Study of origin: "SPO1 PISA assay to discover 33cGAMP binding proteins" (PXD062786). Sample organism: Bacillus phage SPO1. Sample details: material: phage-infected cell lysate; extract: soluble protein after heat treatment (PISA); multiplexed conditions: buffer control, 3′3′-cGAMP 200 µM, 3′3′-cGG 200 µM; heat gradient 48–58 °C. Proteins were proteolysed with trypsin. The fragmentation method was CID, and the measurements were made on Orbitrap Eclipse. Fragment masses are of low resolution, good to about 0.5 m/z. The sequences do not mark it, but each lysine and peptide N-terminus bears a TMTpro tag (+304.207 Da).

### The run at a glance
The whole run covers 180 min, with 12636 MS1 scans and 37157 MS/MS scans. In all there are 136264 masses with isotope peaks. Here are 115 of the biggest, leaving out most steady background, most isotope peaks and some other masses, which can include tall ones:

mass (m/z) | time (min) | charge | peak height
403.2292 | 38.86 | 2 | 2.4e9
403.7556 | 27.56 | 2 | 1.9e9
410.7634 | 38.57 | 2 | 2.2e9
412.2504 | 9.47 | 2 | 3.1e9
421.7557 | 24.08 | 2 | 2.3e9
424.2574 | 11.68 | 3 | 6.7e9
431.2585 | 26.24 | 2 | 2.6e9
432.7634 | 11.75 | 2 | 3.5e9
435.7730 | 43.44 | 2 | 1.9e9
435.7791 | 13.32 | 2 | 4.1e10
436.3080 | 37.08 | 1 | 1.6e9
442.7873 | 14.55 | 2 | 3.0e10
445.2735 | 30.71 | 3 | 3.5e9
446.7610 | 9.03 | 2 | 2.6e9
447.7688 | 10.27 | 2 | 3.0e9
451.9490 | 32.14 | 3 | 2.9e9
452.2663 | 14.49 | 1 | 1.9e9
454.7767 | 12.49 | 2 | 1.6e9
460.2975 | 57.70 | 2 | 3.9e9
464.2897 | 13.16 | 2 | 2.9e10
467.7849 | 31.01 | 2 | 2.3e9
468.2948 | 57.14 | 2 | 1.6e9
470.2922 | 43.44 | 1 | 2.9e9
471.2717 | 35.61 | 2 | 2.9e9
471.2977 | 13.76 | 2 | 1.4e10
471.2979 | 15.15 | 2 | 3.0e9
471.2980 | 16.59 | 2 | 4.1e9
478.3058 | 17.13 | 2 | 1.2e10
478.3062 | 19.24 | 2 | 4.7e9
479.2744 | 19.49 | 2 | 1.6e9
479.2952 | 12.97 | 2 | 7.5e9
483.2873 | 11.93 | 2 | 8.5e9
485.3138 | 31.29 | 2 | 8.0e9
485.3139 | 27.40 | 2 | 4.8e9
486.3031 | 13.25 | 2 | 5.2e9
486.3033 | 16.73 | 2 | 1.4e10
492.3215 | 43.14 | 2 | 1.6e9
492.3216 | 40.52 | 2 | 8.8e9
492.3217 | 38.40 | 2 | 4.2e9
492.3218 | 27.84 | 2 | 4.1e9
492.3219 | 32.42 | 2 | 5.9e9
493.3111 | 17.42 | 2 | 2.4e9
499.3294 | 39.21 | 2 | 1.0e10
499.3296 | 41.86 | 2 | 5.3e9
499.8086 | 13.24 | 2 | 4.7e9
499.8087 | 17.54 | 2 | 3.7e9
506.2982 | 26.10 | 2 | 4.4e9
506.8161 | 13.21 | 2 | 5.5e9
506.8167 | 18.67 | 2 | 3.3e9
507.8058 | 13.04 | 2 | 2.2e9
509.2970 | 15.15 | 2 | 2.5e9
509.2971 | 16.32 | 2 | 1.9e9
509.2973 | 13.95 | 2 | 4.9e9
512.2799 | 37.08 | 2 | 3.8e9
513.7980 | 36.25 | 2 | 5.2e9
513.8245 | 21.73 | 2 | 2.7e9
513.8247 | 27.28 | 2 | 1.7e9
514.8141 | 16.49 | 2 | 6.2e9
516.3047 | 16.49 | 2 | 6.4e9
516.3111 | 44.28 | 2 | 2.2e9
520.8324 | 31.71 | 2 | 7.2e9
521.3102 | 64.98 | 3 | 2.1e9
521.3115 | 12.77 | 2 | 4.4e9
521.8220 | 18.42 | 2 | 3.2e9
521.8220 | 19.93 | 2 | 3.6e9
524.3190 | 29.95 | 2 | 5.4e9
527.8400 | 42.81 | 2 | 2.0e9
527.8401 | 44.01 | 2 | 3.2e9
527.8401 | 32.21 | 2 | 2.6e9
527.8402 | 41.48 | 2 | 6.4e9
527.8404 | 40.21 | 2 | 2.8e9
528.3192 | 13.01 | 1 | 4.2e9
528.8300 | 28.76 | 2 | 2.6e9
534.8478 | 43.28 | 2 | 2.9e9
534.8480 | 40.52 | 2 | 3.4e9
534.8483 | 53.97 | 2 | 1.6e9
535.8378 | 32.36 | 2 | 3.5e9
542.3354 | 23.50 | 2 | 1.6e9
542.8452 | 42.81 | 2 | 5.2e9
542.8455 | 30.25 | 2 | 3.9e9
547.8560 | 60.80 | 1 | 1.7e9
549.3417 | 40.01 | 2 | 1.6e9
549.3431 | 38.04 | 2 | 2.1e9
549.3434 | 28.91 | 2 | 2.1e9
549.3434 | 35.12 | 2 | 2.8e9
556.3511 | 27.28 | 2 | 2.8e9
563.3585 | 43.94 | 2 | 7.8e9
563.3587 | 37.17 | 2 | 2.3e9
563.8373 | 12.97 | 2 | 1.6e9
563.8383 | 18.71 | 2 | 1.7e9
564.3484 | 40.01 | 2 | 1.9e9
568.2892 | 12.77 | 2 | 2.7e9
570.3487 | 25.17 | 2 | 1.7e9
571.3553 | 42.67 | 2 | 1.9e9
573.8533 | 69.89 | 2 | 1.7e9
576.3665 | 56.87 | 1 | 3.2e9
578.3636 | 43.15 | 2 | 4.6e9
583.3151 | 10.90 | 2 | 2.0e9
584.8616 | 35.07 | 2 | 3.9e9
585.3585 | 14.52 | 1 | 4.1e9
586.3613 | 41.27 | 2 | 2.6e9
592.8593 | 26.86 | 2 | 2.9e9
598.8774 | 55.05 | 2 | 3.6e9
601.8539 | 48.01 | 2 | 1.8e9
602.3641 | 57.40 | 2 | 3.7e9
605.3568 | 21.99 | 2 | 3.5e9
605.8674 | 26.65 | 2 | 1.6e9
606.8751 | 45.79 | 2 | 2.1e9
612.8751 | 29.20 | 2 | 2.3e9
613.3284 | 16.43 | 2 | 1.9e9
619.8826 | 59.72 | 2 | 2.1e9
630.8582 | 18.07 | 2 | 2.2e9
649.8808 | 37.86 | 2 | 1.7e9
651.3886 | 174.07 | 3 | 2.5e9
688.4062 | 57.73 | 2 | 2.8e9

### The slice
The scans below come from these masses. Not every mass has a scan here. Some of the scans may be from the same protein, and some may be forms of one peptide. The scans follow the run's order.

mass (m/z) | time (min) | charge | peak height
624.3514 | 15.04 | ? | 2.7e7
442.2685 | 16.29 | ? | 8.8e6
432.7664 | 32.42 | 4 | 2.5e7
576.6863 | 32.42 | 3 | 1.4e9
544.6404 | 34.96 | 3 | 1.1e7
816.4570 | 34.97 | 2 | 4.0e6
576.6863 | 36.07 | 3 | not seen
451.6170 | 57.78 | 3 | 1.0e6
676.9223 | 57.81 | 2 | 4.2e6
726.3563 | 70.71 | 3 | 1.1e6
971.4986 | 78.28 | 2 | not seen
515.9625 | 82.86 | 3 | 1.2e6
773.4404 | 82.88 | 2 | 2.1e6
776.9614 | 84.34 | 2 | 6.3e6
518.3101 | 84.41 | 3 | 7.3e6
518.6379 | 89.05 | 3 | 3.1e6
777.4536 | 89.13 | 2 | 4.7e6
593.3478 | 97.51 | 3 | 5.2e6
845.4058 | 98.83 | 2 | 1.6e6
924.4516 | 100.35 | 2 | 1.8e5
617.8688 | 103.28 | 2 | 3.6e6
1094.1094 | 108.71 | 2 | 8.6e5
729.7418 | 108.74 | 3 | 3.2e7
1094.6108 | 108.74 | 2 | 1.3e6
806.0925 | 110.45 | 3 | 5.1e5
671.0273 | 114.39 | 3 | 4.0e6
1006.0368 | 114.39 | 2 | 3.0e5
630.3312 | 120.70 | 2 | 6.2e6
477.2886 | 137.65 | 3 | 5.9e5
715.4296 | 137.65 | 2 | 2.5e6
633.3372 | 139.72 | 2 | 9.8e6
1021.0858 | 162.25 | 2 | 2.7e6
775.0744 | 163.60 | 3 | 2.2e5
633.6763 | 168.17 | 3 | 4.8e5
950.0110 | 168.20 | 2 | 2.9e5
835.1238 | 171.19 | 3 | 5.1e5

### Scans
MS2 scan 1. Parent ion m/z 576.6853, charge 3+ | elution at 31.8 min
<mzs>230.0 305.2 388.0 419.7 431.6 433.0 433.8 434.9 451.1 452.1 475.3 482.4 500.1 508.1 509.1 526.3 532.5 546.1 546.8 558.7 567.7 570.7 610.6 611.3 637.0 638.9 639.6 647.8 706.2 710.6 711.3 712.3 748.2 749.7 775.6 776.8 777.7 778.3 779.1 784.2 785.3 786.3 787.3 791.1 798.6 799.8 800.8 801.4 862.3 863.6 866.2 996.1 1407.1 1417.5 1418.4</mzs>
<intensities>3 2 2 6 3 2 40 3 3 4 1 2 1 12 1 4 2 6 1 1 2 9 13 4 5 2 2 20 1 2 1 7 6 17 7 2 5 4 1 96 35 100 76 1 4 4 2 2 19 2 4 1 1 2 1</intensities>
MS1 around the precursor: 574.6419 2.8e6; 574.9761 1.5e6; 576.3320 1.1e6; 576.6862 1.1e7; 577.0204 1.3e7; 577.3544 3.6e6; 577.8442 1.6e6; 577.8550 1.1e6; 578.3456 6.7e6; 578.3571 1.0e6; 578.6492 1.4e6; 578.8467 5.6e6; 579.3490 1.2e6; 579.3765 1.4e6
Best match: EKPQEGK
Reliability: near certain
Marked peaks: 431.6 = y5^2+ | 433.8 = b1 or b2^2+ | 451.1 = y1 | 508.1 = y2 | 509.1 = y2 isotope | 546.1 = b4^2+ | 570.7 = parent-18^3+ | 610.6 = b5^2+ | 637.0 = y3 | 647.8 = y6^2+ | 748.2 = y4-17 | 862.3 = y5 | 866.2 = b2

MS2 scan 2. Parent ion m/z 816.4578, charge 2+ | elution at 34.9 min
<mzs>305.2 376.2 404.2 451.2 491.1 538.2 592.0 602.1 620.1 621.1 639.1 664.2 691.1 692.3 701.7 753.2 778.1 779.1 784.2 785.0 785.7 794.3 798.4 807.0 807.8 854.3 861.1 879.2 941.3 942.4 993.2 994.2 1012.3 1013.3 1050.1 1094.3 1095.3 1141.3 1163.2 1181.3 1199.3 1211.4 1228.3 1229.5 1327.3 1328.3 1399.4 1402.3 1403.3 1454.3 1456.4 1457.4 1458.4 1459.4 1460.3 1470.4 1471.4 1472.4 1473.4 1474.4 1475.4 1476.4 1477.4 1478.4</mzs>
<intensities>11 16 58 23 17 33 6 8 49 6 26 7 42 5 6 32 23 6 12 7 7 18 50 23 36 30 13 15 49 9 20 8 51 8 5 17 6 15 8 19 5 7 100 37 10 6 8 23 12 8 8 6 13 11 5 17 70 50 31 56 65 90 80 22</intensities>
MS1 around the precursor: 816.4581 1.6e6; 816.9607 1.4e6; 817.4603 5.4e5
Best match: VSEASTNTSK
Reliability: near certain
Marked peaks: 376.2 = a1 | 404.2 = b1 | 451.2 = y1 | 491.1 = b2 | 538.2 = y2 | 592.0 = a3 | 602.1 = b3-18 | 620.1 = b3 | 639.1 = y3 | 691.1 = b4 | 753.2 = y4 | 778.1 = b5 | 779.1 = b5 isotope | 807.0 = parent-18^2+ | 854.3 = y5 | 861.1 = b6-18 | 879.2 = b6 | 941.3 = y6 | 942.4 = y6 isotope | 993.2 = b7 | 994.2 = b7 isotope | 1012.3 = y7 | 1013.3 = y7 isotope | 1094.3 = b8 | 1095.3 = b8 isotope | 1141.3 = y8 | 1163.2 = b9-18 | 1181.3 = b9 | 1211.4 = y9-17 | 1228.3 = y9 | 1229.5 = y9 isotope

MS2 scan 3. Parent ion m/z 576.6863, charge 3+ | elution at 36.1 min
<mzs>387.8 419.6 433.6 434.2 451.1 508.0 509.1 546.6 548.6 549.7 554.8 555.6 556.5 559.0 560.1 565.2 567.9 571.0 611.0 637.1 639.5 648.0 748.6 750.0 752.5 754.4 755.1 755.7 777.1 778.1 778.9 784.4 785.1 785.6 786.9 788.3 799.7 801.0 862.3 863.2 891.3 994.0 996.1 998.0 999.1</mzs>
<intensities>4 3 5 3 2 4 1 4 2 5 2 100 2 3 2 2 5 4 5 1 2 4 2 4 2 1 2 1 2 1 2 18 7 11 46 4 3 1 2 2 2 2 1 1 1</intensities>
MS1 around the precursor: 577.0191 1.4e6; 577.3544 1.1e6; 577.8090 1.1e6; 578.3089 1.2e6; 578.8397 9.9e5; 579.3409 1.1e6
The same precursor as scan 1, but 4 min later. Shared peaks include that scan's b5^2+, y1, y2, y5 and y6^2+.
Best match: EKPQEGK
Reliability: very likely
Marked peaks: 433.6 = b2^2+ | 451.1 = y1 | 508.0 = y2 | 509.1 = y2 isotope | 611.0 = b5^2+ | 648.0 = y6^2+ | 862.3 = y5 | 863.2 = y5 isotope

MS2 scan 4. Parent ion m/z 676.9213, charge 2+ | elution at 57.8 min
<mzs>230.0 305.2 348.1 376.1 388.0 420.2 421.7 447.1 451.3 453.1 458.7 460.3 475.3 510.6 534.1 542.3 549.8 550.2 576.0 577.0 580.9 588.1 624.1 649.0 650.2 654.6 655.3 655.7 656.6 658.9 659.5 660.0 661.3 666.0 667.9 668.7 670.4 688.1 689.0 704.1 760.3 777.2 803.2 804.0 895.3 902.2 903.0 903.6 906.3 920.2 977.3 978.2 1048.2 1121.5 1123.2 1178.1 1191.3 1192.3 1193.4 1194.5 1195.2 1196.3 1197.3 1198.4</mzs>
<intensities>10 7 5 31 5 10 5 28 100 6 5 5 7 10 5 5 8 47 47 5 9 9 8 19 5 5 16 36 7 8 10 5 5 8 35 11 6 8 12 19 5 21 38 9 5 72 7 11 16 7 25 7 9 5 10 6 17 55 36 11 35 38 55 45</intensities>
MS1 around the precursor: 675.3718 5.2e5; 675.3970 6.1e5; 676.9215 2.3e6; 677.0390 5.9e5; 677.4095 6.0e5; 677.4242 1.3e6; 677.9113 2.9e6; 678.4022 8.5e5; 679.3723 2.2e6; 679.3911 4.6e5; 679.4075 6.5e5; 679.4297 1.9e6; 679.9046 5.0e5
Best match: AAEQVVK
Reliability: near certain
Marked peaks: 348.1 = a1 | 376.1 = b1 | 447.1 = b2 | 451.3 = y1 | 550.2 = y2 | 576.0 = b3 | 577.0 = b3 isotope | 649.0 = y3 | 667.9 = parent-18^2+ | 704.1 = b4 | 760.3 = y4-17 | 777.2 = y4 | 803.2 = b5 | 902.2 = b6 | 903.0 = b6 isotope | 906.3 = y5 | 977.3 = y6 | 978.2 = y6 isotope

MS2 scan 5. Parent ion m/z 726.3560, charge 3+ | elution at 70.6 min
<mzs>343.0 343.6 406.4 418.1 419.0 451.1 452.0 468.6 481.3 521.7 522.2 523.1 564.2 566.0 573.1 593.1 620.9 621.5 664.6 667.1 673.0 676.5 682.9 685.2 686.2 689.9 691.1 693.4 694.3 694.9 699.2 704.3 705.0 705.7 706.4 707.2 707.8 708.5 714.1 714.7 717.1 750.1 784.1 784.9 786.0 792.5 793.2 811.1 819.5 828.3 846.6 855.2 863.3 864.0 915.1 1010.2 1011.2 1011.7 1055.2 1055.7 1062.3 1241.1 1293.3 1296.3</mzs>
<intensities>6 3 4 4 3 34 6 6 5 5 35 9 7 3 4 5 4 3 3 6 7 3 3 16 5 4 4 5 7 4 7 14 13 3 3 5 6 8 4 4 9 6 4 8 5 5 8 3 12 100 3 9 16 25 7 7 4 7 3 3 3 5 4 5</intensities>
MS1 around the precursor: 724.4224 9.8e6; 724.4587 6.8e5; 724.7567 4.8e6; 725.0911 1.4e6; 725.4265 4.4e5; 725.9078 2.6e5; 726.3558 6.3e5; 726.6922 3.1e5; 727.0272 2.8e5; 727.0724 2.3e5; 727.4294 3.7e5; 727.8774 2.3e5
Best match: NM(+15.99)M(+15.99)VDQWNDNAAK
Reliability: very likely
Marked peaks: 451.1 = y1 | 452.0 = y1 isotope | 468.6 = y6^2+ | 522.2 = y2 | 523.1 = y2 isotope | 685.2 = a3 | 819.5 = b11-18^2+ | 828.3 = b11^2+ | 855.2 = b12-18^2+ or b12-17^2+ | 864.0 = b12^2+

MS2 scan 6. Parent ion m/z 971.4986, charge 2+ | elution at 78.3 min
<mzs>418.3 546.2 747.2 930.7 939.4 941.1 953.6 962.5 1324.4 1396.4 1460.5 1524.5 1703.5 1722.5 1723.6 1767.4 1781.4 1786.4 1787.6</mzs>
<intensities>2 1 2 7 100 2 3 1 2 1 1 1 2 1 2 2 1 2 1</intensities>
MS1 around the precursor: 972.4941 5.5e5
Best match: LQTM(+15.99)NSTVEQLSDR
Reliability: very likely
Marked peaks: 546.2 = b2 | 747.2 = y6 | 1324.4 = b9 | 1767.4 = b13

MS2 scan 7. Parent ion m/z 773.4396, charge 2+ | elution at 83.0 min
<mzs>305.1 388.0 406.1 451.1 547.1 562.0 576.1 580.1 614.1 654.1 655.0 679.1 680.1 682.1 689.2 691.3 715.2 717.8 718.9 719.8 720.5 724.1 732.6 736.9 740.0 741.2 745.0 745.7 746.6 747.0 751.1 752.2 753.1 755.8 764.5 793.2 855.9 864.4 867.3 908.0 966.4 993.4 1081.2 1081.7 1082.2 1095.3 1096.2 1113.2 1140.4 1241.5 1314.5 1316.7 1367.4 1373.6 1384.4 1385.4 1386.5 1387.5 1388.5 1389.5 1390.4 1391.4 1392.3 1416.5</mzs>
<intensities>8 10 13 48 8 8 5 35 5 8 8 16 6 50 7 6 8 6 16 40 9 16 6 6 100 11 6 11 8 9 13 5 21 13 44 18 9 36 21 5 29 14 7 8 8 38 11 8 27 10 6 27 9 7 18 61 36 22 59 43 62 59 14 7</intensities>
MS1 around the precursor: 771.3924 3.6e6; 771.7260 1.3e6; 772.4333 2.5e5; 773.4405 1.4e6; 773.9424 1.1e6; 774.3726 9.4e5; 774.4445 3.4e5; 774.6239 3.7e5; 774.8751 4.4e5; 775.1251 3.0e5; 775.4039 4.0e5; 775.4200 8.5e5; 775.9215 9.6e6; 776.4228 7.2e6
Best match: TFEANVEK
Reliability: near certain
Marked peaks: 388.0 = y4-18^2+ | 406.1 = b1 | 451.1 = y1 | 580.1 = y2 | 654.1 = a3 | 679.1 = y3 | 680.1 = y3 isotope | 682.1 = b3 | 753.1 = b4 | 764.5 = parent-18^2+ | 793.2 = y4 | 864.4 = y5 | 867.3 = b5 | 966.4 = b6 | 993.4 = y6 | 1095.3 = b7 | 1096.2 = b7 isotope | 1140.4 = y7

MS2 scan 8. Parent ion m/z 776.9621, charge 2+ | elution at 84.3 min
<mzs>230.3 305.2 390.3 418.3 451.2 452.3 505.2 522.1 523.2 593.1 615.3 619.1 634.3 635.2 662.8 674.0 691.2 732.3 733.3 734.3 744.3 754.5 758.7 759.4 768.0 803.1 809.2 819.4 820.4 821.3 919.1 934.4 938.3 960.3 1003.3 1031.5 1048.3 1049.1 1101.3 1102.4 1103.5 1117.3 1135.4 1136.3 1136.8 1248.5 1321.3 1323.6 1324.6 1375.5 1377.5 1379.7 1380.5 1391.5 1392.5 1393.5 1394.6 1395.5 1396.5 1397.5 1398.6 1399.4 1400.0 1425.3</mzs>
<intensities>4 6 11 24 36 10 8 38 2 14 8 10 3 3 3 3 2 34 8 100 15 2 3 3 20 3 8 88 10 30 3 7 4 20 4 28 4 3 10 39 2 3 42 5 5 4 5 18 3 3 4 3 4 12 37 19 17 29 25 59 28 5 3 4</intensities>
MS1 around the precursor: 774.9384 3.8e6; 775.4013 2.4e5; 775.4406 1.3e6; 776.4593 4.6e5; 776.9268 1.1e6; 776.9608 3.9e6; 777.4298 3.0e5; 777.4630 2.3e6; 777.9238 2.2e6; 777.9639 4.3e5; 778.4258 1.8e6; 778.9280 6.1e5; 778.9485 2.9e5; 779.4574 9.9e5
Best match: ISNDSPIAK
Reliability: near certain
Marked peaks: 390.3 = a1 | 418.3 = b1 | 451.2 = y1 | 452.3 = y1 isotope | 505.2 = b2 | 522.1 = y2 | 523.2 = y2 isotope | 619.1 = b3 | 635.2 = y3 | 732.3 = y4 | 733.3 = y4 isotope | 734.3 = b4 | 768.0 = parent-18^2+ | 819.4 = y5 | 820.4 = y5 isotope | 821.3 = b5 | 934.4 = y6 | 1031.5 = b7 | 1102.4 = b8 | 1103.5 = b8 isotope | 1135.4 = y8 | 1136.3 = y8 isotope

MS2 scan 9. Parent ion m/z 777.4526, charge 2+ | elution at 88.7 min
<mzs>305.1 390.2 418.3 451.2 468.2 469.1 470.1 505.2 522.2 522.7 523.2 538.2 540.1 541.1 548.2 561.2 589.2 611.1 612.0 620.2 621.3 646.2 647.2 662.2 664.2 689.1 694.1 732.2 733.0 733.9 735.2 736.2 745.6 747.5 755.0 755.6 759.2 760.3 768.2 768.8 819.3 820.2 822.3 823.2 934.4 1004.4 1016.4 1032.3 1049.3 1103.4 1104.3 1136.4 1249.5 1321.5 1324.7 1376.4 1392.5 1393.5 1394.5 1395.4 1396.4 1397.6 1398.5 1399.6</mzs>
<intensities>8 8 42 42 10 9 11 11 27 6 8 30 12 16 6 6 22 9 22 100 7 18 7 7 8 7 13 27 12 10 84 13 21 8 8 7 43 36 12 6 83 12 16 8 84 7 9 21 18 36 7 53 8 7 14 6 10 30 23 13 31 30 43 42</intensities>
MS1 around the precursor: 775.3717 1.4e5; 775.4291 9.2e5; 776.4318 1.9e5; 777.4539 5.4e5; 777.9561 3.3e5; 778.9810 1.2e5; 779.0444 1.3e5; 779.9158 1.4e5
Against scan 8, the neutral mass is about 0.98 Da heavier. The peaks in common include that scan's b1, b2, y1, y2, y4, y5 and y6.
Best match: ISN(+0.98)DSPIAK
Reliability: near certain
Marked peaks: 390.2 = a1 | 418.3 = b1 | 451.2 = y1 | 505.2 = b2 | 522.2 = y2 | 620.2 = b3 | 621.3 = b3 isotope | 732.2 = y4 | 735.2 = b4 | 736.2 = b4 isotope | 768.2 = parent-18^2+ | 819.3 = y5 | 820.2 = y5 isotope | 822.3 = b5 | 823.2 = b5 isotope | 934.4 = y6 | 1004.4 = a7 | 1032.3 = b7 | 1049.3 = y7 | 1103.4 = b8 | 1104.3 = b8 isotope | 1136.4 = y8

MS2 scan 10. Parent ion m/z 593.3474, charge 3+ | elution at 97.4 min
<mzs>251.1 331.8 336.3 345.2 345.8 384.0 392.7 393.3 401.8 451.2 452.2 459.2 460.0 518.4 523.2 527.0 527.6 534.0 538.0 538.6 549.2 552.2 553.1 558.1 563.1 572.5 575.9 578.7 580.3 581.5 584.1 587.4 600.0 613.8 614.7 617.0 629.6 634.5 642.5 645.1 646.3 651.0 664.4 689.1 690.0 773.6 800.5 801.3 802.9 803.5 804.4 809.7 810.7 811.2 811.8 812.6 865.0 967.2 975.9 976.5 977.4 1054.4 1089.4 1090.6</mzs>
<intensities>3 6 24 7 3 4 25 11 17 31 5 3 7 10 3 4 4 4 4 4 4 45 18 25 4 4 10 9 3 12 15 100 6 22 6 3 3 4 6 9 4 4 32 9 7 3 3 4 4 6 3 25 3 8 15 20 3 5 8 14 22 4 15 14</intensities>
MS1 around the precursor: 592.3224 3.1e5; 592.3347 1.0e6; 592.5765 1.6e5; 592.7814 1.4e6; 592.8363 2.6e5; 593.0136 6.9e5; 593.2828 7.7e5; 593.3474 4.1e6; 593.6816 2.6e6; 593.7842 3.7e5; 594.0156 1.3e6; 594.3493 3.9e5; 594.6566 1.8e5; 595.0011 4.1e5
Best match: GLGISEDLHTK
Reliability: near certain
Marked peaks: 401.8 = y4^2+ | 451.2 = y1 | 452.2 = y1 isotope | 459.2 = y5^2+ | 552.2 = y2 | 553.1 = y2 isotope | 558.1 = y7-18^2+ | 587.4 = parent-18^3+ | 613.8 = b9^2+ | 645.1 = b4 | 646.3 = b4 isotope | 664.4 = b10^2+ | 689.1 = y3 | 976.5 = b7 | 1089.4 = b8

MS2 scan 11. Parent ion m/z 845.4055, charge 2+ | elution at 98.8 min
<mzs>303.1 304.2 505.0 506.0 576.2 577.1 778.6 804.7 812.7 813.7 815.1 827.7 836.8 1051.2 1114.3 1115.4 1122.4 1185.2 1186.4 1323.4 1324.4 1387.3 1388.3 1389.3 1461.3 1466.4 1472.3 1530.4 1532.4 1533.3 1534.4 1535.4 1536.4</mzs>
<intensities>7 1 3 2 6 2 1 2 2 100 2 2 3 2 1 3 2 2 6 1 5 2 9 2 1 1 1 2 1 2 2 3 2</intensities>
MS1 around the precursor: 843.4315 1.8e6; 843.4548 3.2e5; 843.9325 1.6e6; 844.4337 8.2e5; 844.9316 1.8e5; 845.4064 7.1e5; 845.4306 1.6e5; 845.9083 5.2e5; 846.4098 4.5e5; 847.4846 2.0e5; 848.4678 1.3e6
Best match: GVDM(+15.99)LFSDSDQR
Reliability: toss-up
Marked peaks: 303.1 = y2 | 505.0 = y4 | 576.2 = b3 | 577.1 = b3 isotope | 1387.3 = b10

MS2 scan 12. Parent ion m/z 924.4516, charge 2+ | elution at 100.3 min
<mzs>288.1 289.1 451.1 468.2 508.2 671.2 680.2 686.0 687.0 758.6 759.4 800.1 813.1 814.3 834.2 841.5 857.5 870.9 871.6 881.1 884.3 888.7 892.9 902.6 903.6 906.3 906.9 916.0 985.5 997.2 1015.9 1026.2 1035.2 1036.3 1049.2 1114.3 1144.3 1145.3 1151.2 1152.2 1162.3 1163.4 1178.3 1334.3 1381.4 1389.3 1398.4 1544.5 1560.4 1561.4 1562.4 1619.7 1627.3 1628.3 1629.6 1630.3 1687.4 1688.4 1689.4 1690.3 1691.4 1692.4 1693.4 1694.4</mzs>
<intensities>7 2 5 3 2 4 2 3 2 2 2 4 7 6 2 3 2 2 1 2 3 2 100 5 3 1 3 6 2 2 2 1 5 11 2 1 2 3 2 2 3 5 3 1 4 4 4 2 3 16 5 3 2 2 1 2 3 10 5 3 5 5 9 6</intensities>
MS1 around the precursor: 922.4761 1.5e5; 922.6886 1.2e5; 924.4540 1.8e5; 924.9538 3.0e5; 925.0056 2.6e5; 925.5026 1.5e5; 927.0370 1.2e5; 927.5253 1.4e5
Best match: YTEDTTFPEGDLR
Reliability: very likely
Marked peaks: 288.1 = y2 | 468.2 = b1 | 686.0 = y6 | 813.1 = b4 | 1035.2 = y9 | 1162.3 = b7 | 1560.4 = b11

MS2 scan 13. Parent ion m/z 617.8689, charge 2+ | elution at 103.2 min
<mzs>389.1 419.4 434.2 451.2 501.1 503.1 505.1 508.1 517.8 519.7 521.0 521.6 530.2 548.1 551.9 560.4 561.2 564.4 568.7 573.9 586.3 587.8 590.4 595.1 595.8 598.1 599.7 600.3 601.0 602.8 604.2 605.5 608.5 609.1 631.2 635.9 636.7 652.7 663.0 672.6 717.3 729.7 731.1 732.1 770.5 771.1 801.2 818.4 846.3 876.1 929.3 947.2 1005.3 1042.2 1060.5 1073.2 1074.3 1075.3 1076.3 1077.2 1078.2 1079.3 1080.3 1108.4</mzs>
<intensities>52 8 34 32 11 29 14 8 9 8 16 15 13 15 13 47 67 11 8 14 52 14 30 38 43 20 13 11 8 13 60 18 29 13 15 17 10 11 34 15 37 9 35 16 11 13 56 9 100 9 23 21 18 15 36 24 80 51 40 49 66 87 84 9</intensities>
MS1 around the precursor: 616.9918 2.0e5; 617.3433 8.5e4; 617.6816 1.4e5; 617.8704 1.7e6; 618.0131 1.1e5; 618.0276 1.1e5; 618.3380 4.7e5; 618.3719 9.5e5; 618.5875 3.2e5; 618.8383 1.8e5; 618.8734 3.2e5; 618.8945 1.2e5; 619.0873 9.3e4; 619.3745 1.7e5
Best match: EGIIETLR
Reliability: near certain
Marked peaks: 389.1 = y3 | 434.2 = b1 | 501.1 = y4-17 | 586.3 = b3-18 | 604.2 = b3 | 631.2 = y5 | 717.3 = b4 | 801.2 = y7 | 818.4 = a5 | 846.3 = b5 | 1060.5 = b7

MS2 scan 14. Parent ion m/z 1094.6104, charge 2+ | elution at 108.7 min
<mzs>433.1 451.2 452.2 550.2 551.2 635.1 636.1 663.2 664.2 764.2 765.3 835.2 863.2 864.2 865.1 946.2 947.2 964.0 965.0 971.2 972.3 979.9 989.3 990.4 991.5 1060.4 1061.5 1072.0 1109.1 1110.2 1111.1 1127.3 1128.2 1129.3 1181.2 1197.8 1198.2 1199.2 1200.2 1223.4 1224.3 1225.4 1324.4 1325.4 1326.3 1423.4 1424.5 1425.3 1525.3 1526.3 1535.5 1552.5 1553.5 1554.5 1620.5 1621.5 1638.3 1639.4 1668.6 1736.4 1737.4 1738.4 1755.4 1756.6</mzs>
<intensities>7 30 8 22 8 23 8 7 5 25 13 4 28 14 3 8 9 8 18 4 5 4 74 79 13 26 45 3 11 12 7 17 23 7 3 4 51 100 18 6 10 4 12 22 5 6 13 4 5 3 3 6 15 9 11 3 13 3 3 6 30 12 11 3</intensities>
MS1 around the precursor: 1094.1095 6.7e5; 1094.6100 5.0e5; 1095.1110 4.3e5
Best match: QSDEVTYAPQTIVK with an M+1 precursor
Reliability: near certain
Marked peaks: 451.2 = y1 | 452.2 = y1 isotope | 550.2 = y2 | 551.2 = y2 isotope | 635.1 = b3 | 636.1 = b3 isotope | 663.2 = y3 | 764.2 = y4 or b4 | 835.2 = a5 | 863.2 = b5 | 864.2 = b5 isotope | 946.2 = b6-18 | 947.2 = b6-17 | 964.0 = b6 | 972.3 = y6-17 | 989.3 = y6 | 1060.4 = y7 | 1109.1 = b7-18 | 1110.2 = b7-17 | 1111.1 = b7-17 isotope | 1127.3 = b7 | 1181.2 = b8-17 | 1198.2 = b8 | 1223.4 = y8 | 1324.4 = y9 | 1423.4 = b10 | 1552.5 = y11 | 1620.5 = b12-17 | 1621.5 = b12-17 isotope

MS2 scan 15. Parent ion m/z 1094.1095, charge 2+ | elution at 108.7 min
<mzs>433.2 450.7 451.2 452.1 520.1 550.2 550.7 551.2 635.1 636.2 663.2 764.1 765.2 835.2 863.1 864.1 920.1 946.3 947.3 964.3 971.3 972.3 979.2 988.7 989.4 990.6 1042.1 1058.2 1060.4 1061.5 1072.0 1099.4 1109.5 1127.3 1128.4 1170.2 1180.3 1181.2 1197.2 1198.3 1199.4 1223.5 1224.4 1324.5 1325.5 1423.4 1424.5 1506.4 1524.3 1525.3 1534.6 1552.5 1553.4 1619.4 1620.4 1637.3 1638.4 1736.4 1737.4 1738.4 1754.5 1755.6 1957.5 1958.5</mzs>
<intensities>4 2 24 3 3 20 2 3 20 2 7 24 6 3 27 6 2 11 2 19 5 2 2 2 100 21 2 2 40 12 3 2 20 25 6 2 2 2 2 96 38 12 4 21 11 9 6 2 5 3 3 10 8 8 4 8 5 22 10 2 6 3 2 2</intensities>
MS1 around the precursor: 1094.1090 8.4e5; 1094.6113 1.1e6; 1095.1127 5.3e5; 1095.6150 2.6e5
Best match: QSDEVTYAPQTIVK
Reliability: near certain
Marked peaks: 451.2 = y1 | 452.1 = y1 isotope | 520.1 = b2 | 550.2 = y2 | 635.1 = b3 | 636.2 = b3 isotope | 663.2 = y3 | 764.1 = b4 or y4 | 835.2 = a5 | 863.1 = b5 | 864.1 = b5 isotope | 946.3 = b6-18 | 964.3 = b6 | 971.3 = y6-18 | 989.4 = y6 | 990.6 = y6 isotope | 1060.4 = y7 | 1061.5 = y7 isotope | 1127.3 = b7 | 1128.4 = b7 isotope | 1180.3 = b8-18 | 1198.3 = b8 | 1199.4 = b8 isotope | 1223.5 = y8 | 1224.4 = y8 isotope | 1324.5 = y9 | 1325.5 = y9 isotope | 1423.4 = b10 | 1424.5 = b10 isotope | 1506.4 = b11-18 | 1524.3 = b11 | 1525.3 = b11 isotope | 1534.6 = y11-18 | 1552.5 = y11 | 1553.4 = y11 isotope | 1619.4 = b12-18 | 1736.4 = b13 | 1737.4 = b13 isotope

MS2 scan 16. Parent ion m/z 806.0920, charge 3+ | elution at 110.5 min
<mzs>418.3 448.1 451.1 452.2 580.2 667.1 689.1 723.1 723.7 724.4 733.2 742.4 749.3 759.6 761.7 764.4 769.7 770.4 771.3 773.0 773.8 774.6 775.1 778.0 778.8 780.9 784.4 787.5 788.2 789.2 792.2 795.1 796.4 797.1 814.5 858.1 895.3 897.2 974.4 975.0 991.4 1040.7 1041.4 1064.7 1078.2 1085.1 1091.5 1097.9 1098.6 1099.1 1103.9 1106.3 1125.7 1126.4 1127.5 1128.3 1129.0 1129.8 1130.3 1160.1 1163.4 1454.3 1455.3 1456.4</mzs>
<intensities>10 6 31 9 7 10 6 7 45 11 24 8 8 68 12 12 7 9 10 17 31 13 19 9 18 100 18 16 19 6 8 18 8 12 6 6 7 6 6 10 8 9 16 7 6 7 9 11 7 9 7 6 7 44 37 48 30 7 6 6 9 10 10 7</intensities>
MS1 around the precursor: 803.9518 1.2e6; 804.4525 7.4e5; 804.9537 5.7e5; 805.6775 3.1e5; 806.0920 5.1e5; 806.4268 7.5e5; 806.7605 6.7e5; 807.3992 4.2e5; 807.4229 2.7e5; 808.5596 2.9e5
Best match: unknown

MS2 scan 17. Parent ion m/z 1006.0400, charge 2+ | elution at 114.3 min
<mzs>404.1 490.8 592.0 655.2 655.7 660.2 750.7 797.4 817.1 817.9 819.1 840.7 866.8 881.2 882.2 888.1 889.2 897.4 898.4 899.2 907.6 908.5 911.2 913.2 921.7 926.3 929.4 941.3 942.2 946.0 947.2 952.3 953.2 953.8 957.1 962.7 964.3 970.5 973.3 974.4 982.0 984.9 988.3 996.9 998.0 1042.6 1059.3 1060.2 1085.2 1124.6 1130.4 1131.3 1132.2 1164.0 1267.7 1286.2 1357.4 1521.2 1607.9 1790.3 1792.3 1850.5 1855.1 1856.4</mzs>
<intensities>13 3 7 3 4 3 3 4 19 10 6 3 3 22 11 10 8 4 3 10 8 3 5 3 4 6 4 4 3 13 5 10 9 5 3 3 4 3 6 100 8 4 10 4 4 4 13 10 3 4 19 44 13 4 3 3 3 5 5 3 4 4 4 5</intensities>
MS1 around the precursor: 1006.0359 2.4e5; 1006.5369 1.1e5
Best match: VSYYEIAPEGM(+15.99)K
Reliability: near certain
Marked peaks: 404.1 = b1 | 655.2 = y3 | 817.1 = b4 | 817.9 = b4 isotope | 881.2 = y5 | 882.2 = y5 isotope | 952.3 = y6 | 996.9 = parent-18^2+ | 1059.3 = b6 | 1060.2 = b6 isotope | 1130.4 = b7 | 1357.4 = y9

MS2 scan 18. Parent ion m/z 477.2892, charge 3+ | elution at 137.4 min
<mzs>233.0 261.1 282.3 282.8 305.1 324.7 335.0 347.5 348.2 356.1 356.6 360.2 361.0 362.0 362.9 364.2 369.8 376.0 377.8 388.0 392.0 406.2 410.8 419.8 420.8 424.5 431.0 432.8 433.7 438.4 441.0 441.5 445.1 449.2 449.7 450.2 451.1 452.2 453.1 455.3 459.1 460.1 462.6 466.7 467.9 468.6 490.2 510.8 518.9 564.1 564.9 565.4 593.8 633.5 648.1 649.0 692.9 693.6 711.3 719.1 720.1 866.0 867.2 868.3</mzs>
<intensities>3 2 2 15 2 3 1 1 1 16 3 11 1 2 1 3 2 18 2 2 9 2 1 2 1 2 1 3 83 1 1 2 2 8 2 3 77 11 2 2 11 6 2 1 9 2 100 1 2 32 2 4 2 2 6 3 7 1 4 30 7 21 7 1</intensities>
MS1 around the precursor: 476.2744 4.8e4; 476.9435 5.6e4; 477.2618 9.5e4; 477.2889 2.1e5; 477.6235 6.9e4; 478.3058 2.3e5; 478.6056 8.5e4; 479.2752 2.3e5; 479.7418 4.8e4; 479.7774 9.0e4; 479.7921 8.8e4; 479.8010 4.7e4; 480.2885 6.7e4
Best match: DVEAFLK
Reliability: very likely
Marked peaks: 282.8 = y2^2+ | 356.1 = y3^2+ | 360.2 = b4^2+ | 392.0 = a1 or y4^2+ | 433.7 = b5^2+ | 451.1 = y1 | 452.2 = y1 isotope | 490.2 = b6^2+ | 564.1 = y2 | 648.1 = b3 | 649.0 = b3 isotope | 711.3 = y3 | 719.1 = b4 | 720.1 = b4 isotope

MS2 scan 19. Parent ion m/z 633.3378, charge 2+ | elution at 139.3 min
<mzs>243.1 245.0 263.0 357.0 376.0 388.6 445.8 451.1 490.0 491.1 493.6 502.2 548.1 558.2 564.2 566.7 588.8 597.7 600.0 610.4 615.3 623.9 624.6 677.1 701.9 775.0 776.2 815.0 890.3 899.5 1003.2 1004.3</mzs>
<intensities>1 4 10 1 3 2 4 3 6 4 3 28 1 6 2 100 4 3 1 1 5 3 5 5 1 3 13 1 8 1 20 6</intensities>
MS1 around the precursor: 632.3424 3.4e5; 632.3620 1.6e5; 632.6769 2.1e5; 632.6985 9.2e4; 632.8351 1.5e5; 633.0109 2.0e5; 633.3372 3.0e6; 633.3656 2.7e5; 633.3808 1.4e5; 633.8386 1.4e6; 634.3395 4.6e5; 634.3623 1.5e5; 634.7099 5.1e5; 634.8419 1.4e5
Best match: SVWVNLED
Reliability: near certain
Marked peaks: 245.0 = y2-18 | 263.0 = y2 | 376.0 = y3 | 490.0 = y4 | 677.1 = b3 | 775.0 = y6 | 776.2 = b4 | 890.3 = b5 | 1003.2 = b6 | 1004.3 = b6 isotope

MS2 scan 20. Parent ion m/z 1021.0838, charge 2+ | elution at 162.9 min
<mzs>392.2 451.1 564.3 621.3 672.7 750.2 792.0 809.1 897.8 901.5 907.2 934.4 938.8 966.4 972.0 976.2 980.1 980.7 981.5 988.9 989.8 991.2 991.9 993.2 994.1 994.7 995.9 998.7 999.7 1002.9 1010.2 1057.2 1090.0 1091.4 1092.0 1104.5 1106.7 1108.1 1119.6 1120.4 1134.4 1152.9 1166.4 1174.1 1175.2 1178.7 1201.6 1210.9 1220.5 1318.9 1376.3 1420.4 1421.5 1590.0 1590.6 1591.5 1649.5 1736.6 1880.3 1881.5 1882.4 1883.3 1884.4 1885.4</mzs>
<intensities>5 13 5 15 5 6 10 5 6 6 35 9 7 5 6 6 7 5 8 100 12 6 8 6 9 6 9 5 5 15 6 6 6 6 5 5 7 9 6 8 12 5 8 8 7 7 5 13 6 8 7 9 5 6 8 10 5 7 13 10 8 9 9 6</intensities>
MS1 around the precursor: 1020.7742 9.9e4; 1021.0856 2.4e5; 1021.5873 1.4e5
Best match: SGETIDLSAIEGIK
Reliability: near certain
Marked peaks: 392.2 = b1 | 451.1 = y1 | 564.3 = y2 | 621.3 = y3 | 750.2 = y4 | 792.0 = b5 | 907.2 = b6 | 934.4 = y6 | 1134.4 = y8 | 1420.4 = b11 | 1421.5 = b11 isotope | 1590.6 = b13 | 1591.5 = b13 isotope | 1649.5 = y13

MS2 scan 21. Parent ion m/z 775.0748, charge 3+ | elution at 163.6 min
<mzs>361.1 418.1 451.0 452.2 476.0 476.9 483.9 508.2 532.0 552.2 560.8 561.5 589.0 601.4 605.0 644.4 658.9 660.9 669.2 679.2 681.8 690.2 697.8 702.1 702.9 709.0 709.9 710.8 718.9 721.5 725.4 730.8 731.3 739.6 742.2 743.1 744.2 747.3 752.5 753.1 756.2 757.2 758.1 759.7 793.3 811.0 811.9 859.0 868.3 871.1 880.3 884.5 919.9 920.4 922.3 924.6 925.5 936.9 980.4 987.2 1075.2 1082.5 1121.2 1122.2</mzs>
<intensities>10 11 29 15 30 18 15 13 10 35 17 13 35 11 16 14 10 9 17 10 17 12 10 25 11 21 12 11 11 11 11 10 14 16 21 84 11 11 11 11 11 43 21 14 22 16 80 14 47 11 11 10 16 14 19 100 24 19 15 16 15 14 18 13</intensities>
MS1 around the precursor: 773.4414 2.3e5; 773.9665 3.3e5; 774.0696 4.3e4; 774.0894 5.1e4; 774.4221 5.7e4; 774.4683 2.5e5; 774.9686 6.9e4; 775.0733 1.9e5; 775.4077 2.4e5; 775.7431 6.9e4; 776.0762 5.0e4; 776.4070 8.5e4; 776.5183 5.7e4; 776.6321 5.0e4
Best match: M(+15.99)VAGLESISEGNLLIDGER
Reliability: very likely
Marked peaks: 361.1 = y3 | 476.0 = y4 | 589.0 = y5 | 669.2 = b10^2+ | 679.2 = b4 | 697.8 = b11^2+ | 702.1 = y6 | 702.9 = y6 isotope | 757.2 = y14-18^2+ | 811.9 = b13^2+ | 868.3 = b14^2+ | 924.6 = b15^2+ | 1075.2 = b18^2+

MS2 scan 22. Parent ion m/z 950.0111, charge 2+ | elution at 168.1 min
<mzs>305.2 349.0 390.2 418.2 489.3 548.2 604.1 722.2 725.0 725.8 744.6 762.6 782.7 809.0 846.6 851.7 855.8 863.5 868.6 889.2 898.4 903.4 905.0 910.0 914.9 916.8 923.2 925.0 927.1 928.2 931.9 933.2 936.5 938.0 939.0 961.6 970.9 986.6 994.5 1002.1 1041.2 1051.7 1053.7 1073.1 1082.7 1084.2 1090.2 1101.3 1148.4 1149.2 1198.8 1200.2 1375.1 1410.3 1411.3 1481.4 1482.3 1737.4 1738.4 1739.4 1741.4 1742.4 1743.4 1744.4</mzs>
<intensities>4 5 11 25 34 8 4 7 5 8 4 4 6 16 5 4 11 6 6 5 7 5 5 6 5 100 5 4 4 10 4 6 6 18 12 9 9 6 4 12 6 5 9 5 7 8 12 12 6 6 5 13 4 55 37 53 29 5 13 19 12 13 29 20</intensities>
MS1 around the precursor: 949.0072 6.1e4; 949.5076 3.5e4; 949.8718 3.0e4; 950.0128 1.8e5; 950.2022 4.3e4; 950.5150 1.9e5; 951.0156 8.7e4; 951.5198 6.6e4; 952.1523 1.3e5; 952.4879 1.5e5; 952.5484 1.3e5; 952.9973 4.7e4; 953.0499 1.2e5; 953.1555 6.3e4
Best match: IAPIFDESPYLSSR
Reliability: near certain
Marked peaks: 349.0 = y3 | 390.2 = a1 | 418.2 = b1 | 489.3 = b2 | 722.2 = y6 | 809.0 = y7 | 933.2 = a6 | 938.0 = y8 | 939.0 = y8 isotope | 1090.2 = b7 | 1200.2 = y10 | 1410.3 = y12 | 1411.3 = y12 isotope | 1481.4 = y13 | 1482.3 = y13 isotope

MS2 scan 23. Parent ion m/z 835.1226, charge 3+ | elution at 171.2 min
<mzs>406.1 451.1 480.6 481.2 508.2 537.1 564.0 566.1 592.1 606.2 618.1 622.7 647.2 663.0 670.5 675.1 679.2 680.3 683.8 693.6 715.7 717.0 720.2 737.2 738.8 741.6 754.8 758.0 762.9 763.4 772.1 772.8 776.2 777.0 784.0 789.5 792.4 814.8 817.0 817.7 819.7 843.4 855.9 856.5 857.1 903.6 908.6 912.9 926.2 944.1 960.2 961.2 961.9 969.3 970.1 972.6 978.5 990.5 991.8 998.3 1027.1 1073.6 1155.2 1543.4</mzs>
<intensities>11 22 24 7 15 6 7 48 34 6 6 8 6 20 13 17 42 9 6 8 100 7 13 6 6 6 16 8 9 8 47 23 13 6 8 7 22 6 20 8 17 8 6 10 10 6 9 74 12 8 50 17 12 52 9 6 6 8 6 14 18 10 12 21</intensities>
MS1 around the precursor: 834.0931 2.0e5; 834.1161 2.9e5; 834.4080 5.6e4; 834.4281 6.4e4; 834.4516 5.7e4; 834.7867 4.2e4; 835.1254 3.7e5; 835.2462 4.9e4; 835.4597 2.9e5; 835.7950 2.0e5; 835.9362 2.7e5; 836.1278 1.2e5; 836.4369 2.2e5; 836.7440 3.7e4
Best match: YESELTQQM(+15.99)LPALLDK
Reliability: near certain
Marked peaks: 451.1 = y1 | 480.6 = y6^2+ | 537.1 = y7^2+ | 566.1 = y2 | 675.1 = y9^2+ | 679.2 = y3 | 680.3 = y3 isotope | 715.7 = b9^2+ | 738.8 = y10^2+ | 772.1 = b10^2+ | 789.5 = y11^2+ | 792.4 = y4 | 856.5 = b12^2+ | 912.9 = b13^2+ | 926.2 = b5 | 960.2 = y6 | 961.2 = y6 isotope | 969.3 = b14^2+ | 1027.1 = b15^2+ or b6 | 1073.6 = y7 | 1155.2 = b7 | 1543.4 = b10

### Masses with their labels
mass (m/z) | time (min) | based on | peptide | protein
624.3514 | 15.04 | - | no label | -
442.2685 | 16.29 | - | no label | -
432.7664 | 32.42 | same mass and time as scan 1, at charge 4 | EKPQEGK | -
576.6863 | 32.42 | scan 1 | EKPQEGK | -
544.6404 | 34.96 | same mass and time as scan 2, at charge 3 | VSEASTNTSK | -
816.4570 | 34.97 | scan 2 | VSEASTNTSK | -
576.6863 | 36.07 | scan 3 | EKPQEGK | -
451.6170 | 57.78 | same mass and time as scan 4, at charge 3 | AAEQVVK | -
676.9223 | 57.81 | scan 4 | AAEQVVK | -
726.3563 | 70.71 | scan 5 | NM(+15.99)M(+15.99)VDQWNDNAAK | Gp2.11 (B6V2Z1)
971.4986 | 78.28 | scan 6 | LQTM(+15.99)NSTVEQLSDR | -
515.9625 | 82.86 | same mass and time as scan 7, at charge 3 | TFEANVEK | -
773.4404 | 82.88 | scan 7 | TFEANVEK | -
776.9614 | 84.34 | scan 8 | ISNDSPIAK | -
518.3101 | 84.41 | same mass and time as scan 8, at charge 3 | ISNDSPIAK | -
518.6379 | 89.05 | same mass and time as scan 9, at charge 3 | ISN(+0.98)DSPIAK | -
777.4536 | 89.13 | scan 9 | ISN(+0.98)DSPIAK | -
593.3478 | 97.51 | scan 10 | GLGISEDLHTK | -
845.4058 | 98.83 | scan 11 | GVDM(+15.99)LFSDSDQR (uncertain) | Gp2.11 (B6V2Z1), if the peptide is right
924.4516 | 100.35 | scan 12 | YTEDTTFPEGDLR | -
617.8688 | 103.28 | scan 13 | EGIIETLR | -
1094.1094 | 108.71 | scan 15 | QSDEVTYAPQTIVK | -
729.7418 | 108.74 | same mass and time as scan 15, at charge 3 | QSDEVTYAPQTIVK | -
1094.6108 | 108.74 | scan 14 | QSDEVTYAPQTIVK with an M+1 precursor | -
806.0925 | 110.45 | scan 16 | no label | -
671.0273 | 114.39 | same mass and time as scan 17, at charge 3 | VSYYEIAPEGM(+15.99)K | -
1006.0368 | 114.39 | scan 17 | VSYYEIAPEGM(+15.99)K | -
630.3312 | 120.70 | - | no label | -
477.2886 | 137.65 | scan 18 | DVEAFLK | -
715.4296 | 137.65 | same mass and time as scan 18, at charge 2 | DVEAFLK | -
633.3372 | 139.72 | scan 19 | SVWVNLED | -
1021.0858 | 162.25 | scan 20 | SGETIDLSAIEGIK | -
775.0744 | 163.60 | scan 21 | M(+15.99)VAGLESISEGNLLIDGER | -
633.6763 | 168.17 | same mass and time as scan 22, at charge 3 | IAPIFDESPYLSSR | Gp2.11 (B6V2Z1)
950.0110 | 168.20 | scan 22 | IAPIFDESPYLSSR | Gp2.11 (B6V2Z1)
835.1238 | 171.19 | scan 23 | YESELTQQM(+15.99)LPALLDK | -

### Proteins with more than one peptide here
- Scans 5 and 22: 2 peptides of Gp2.11 (2.11, B6V2Z1). These scans cover residues 107-120 and 443-455 of its 547 residues. Scan 11 may belong here too.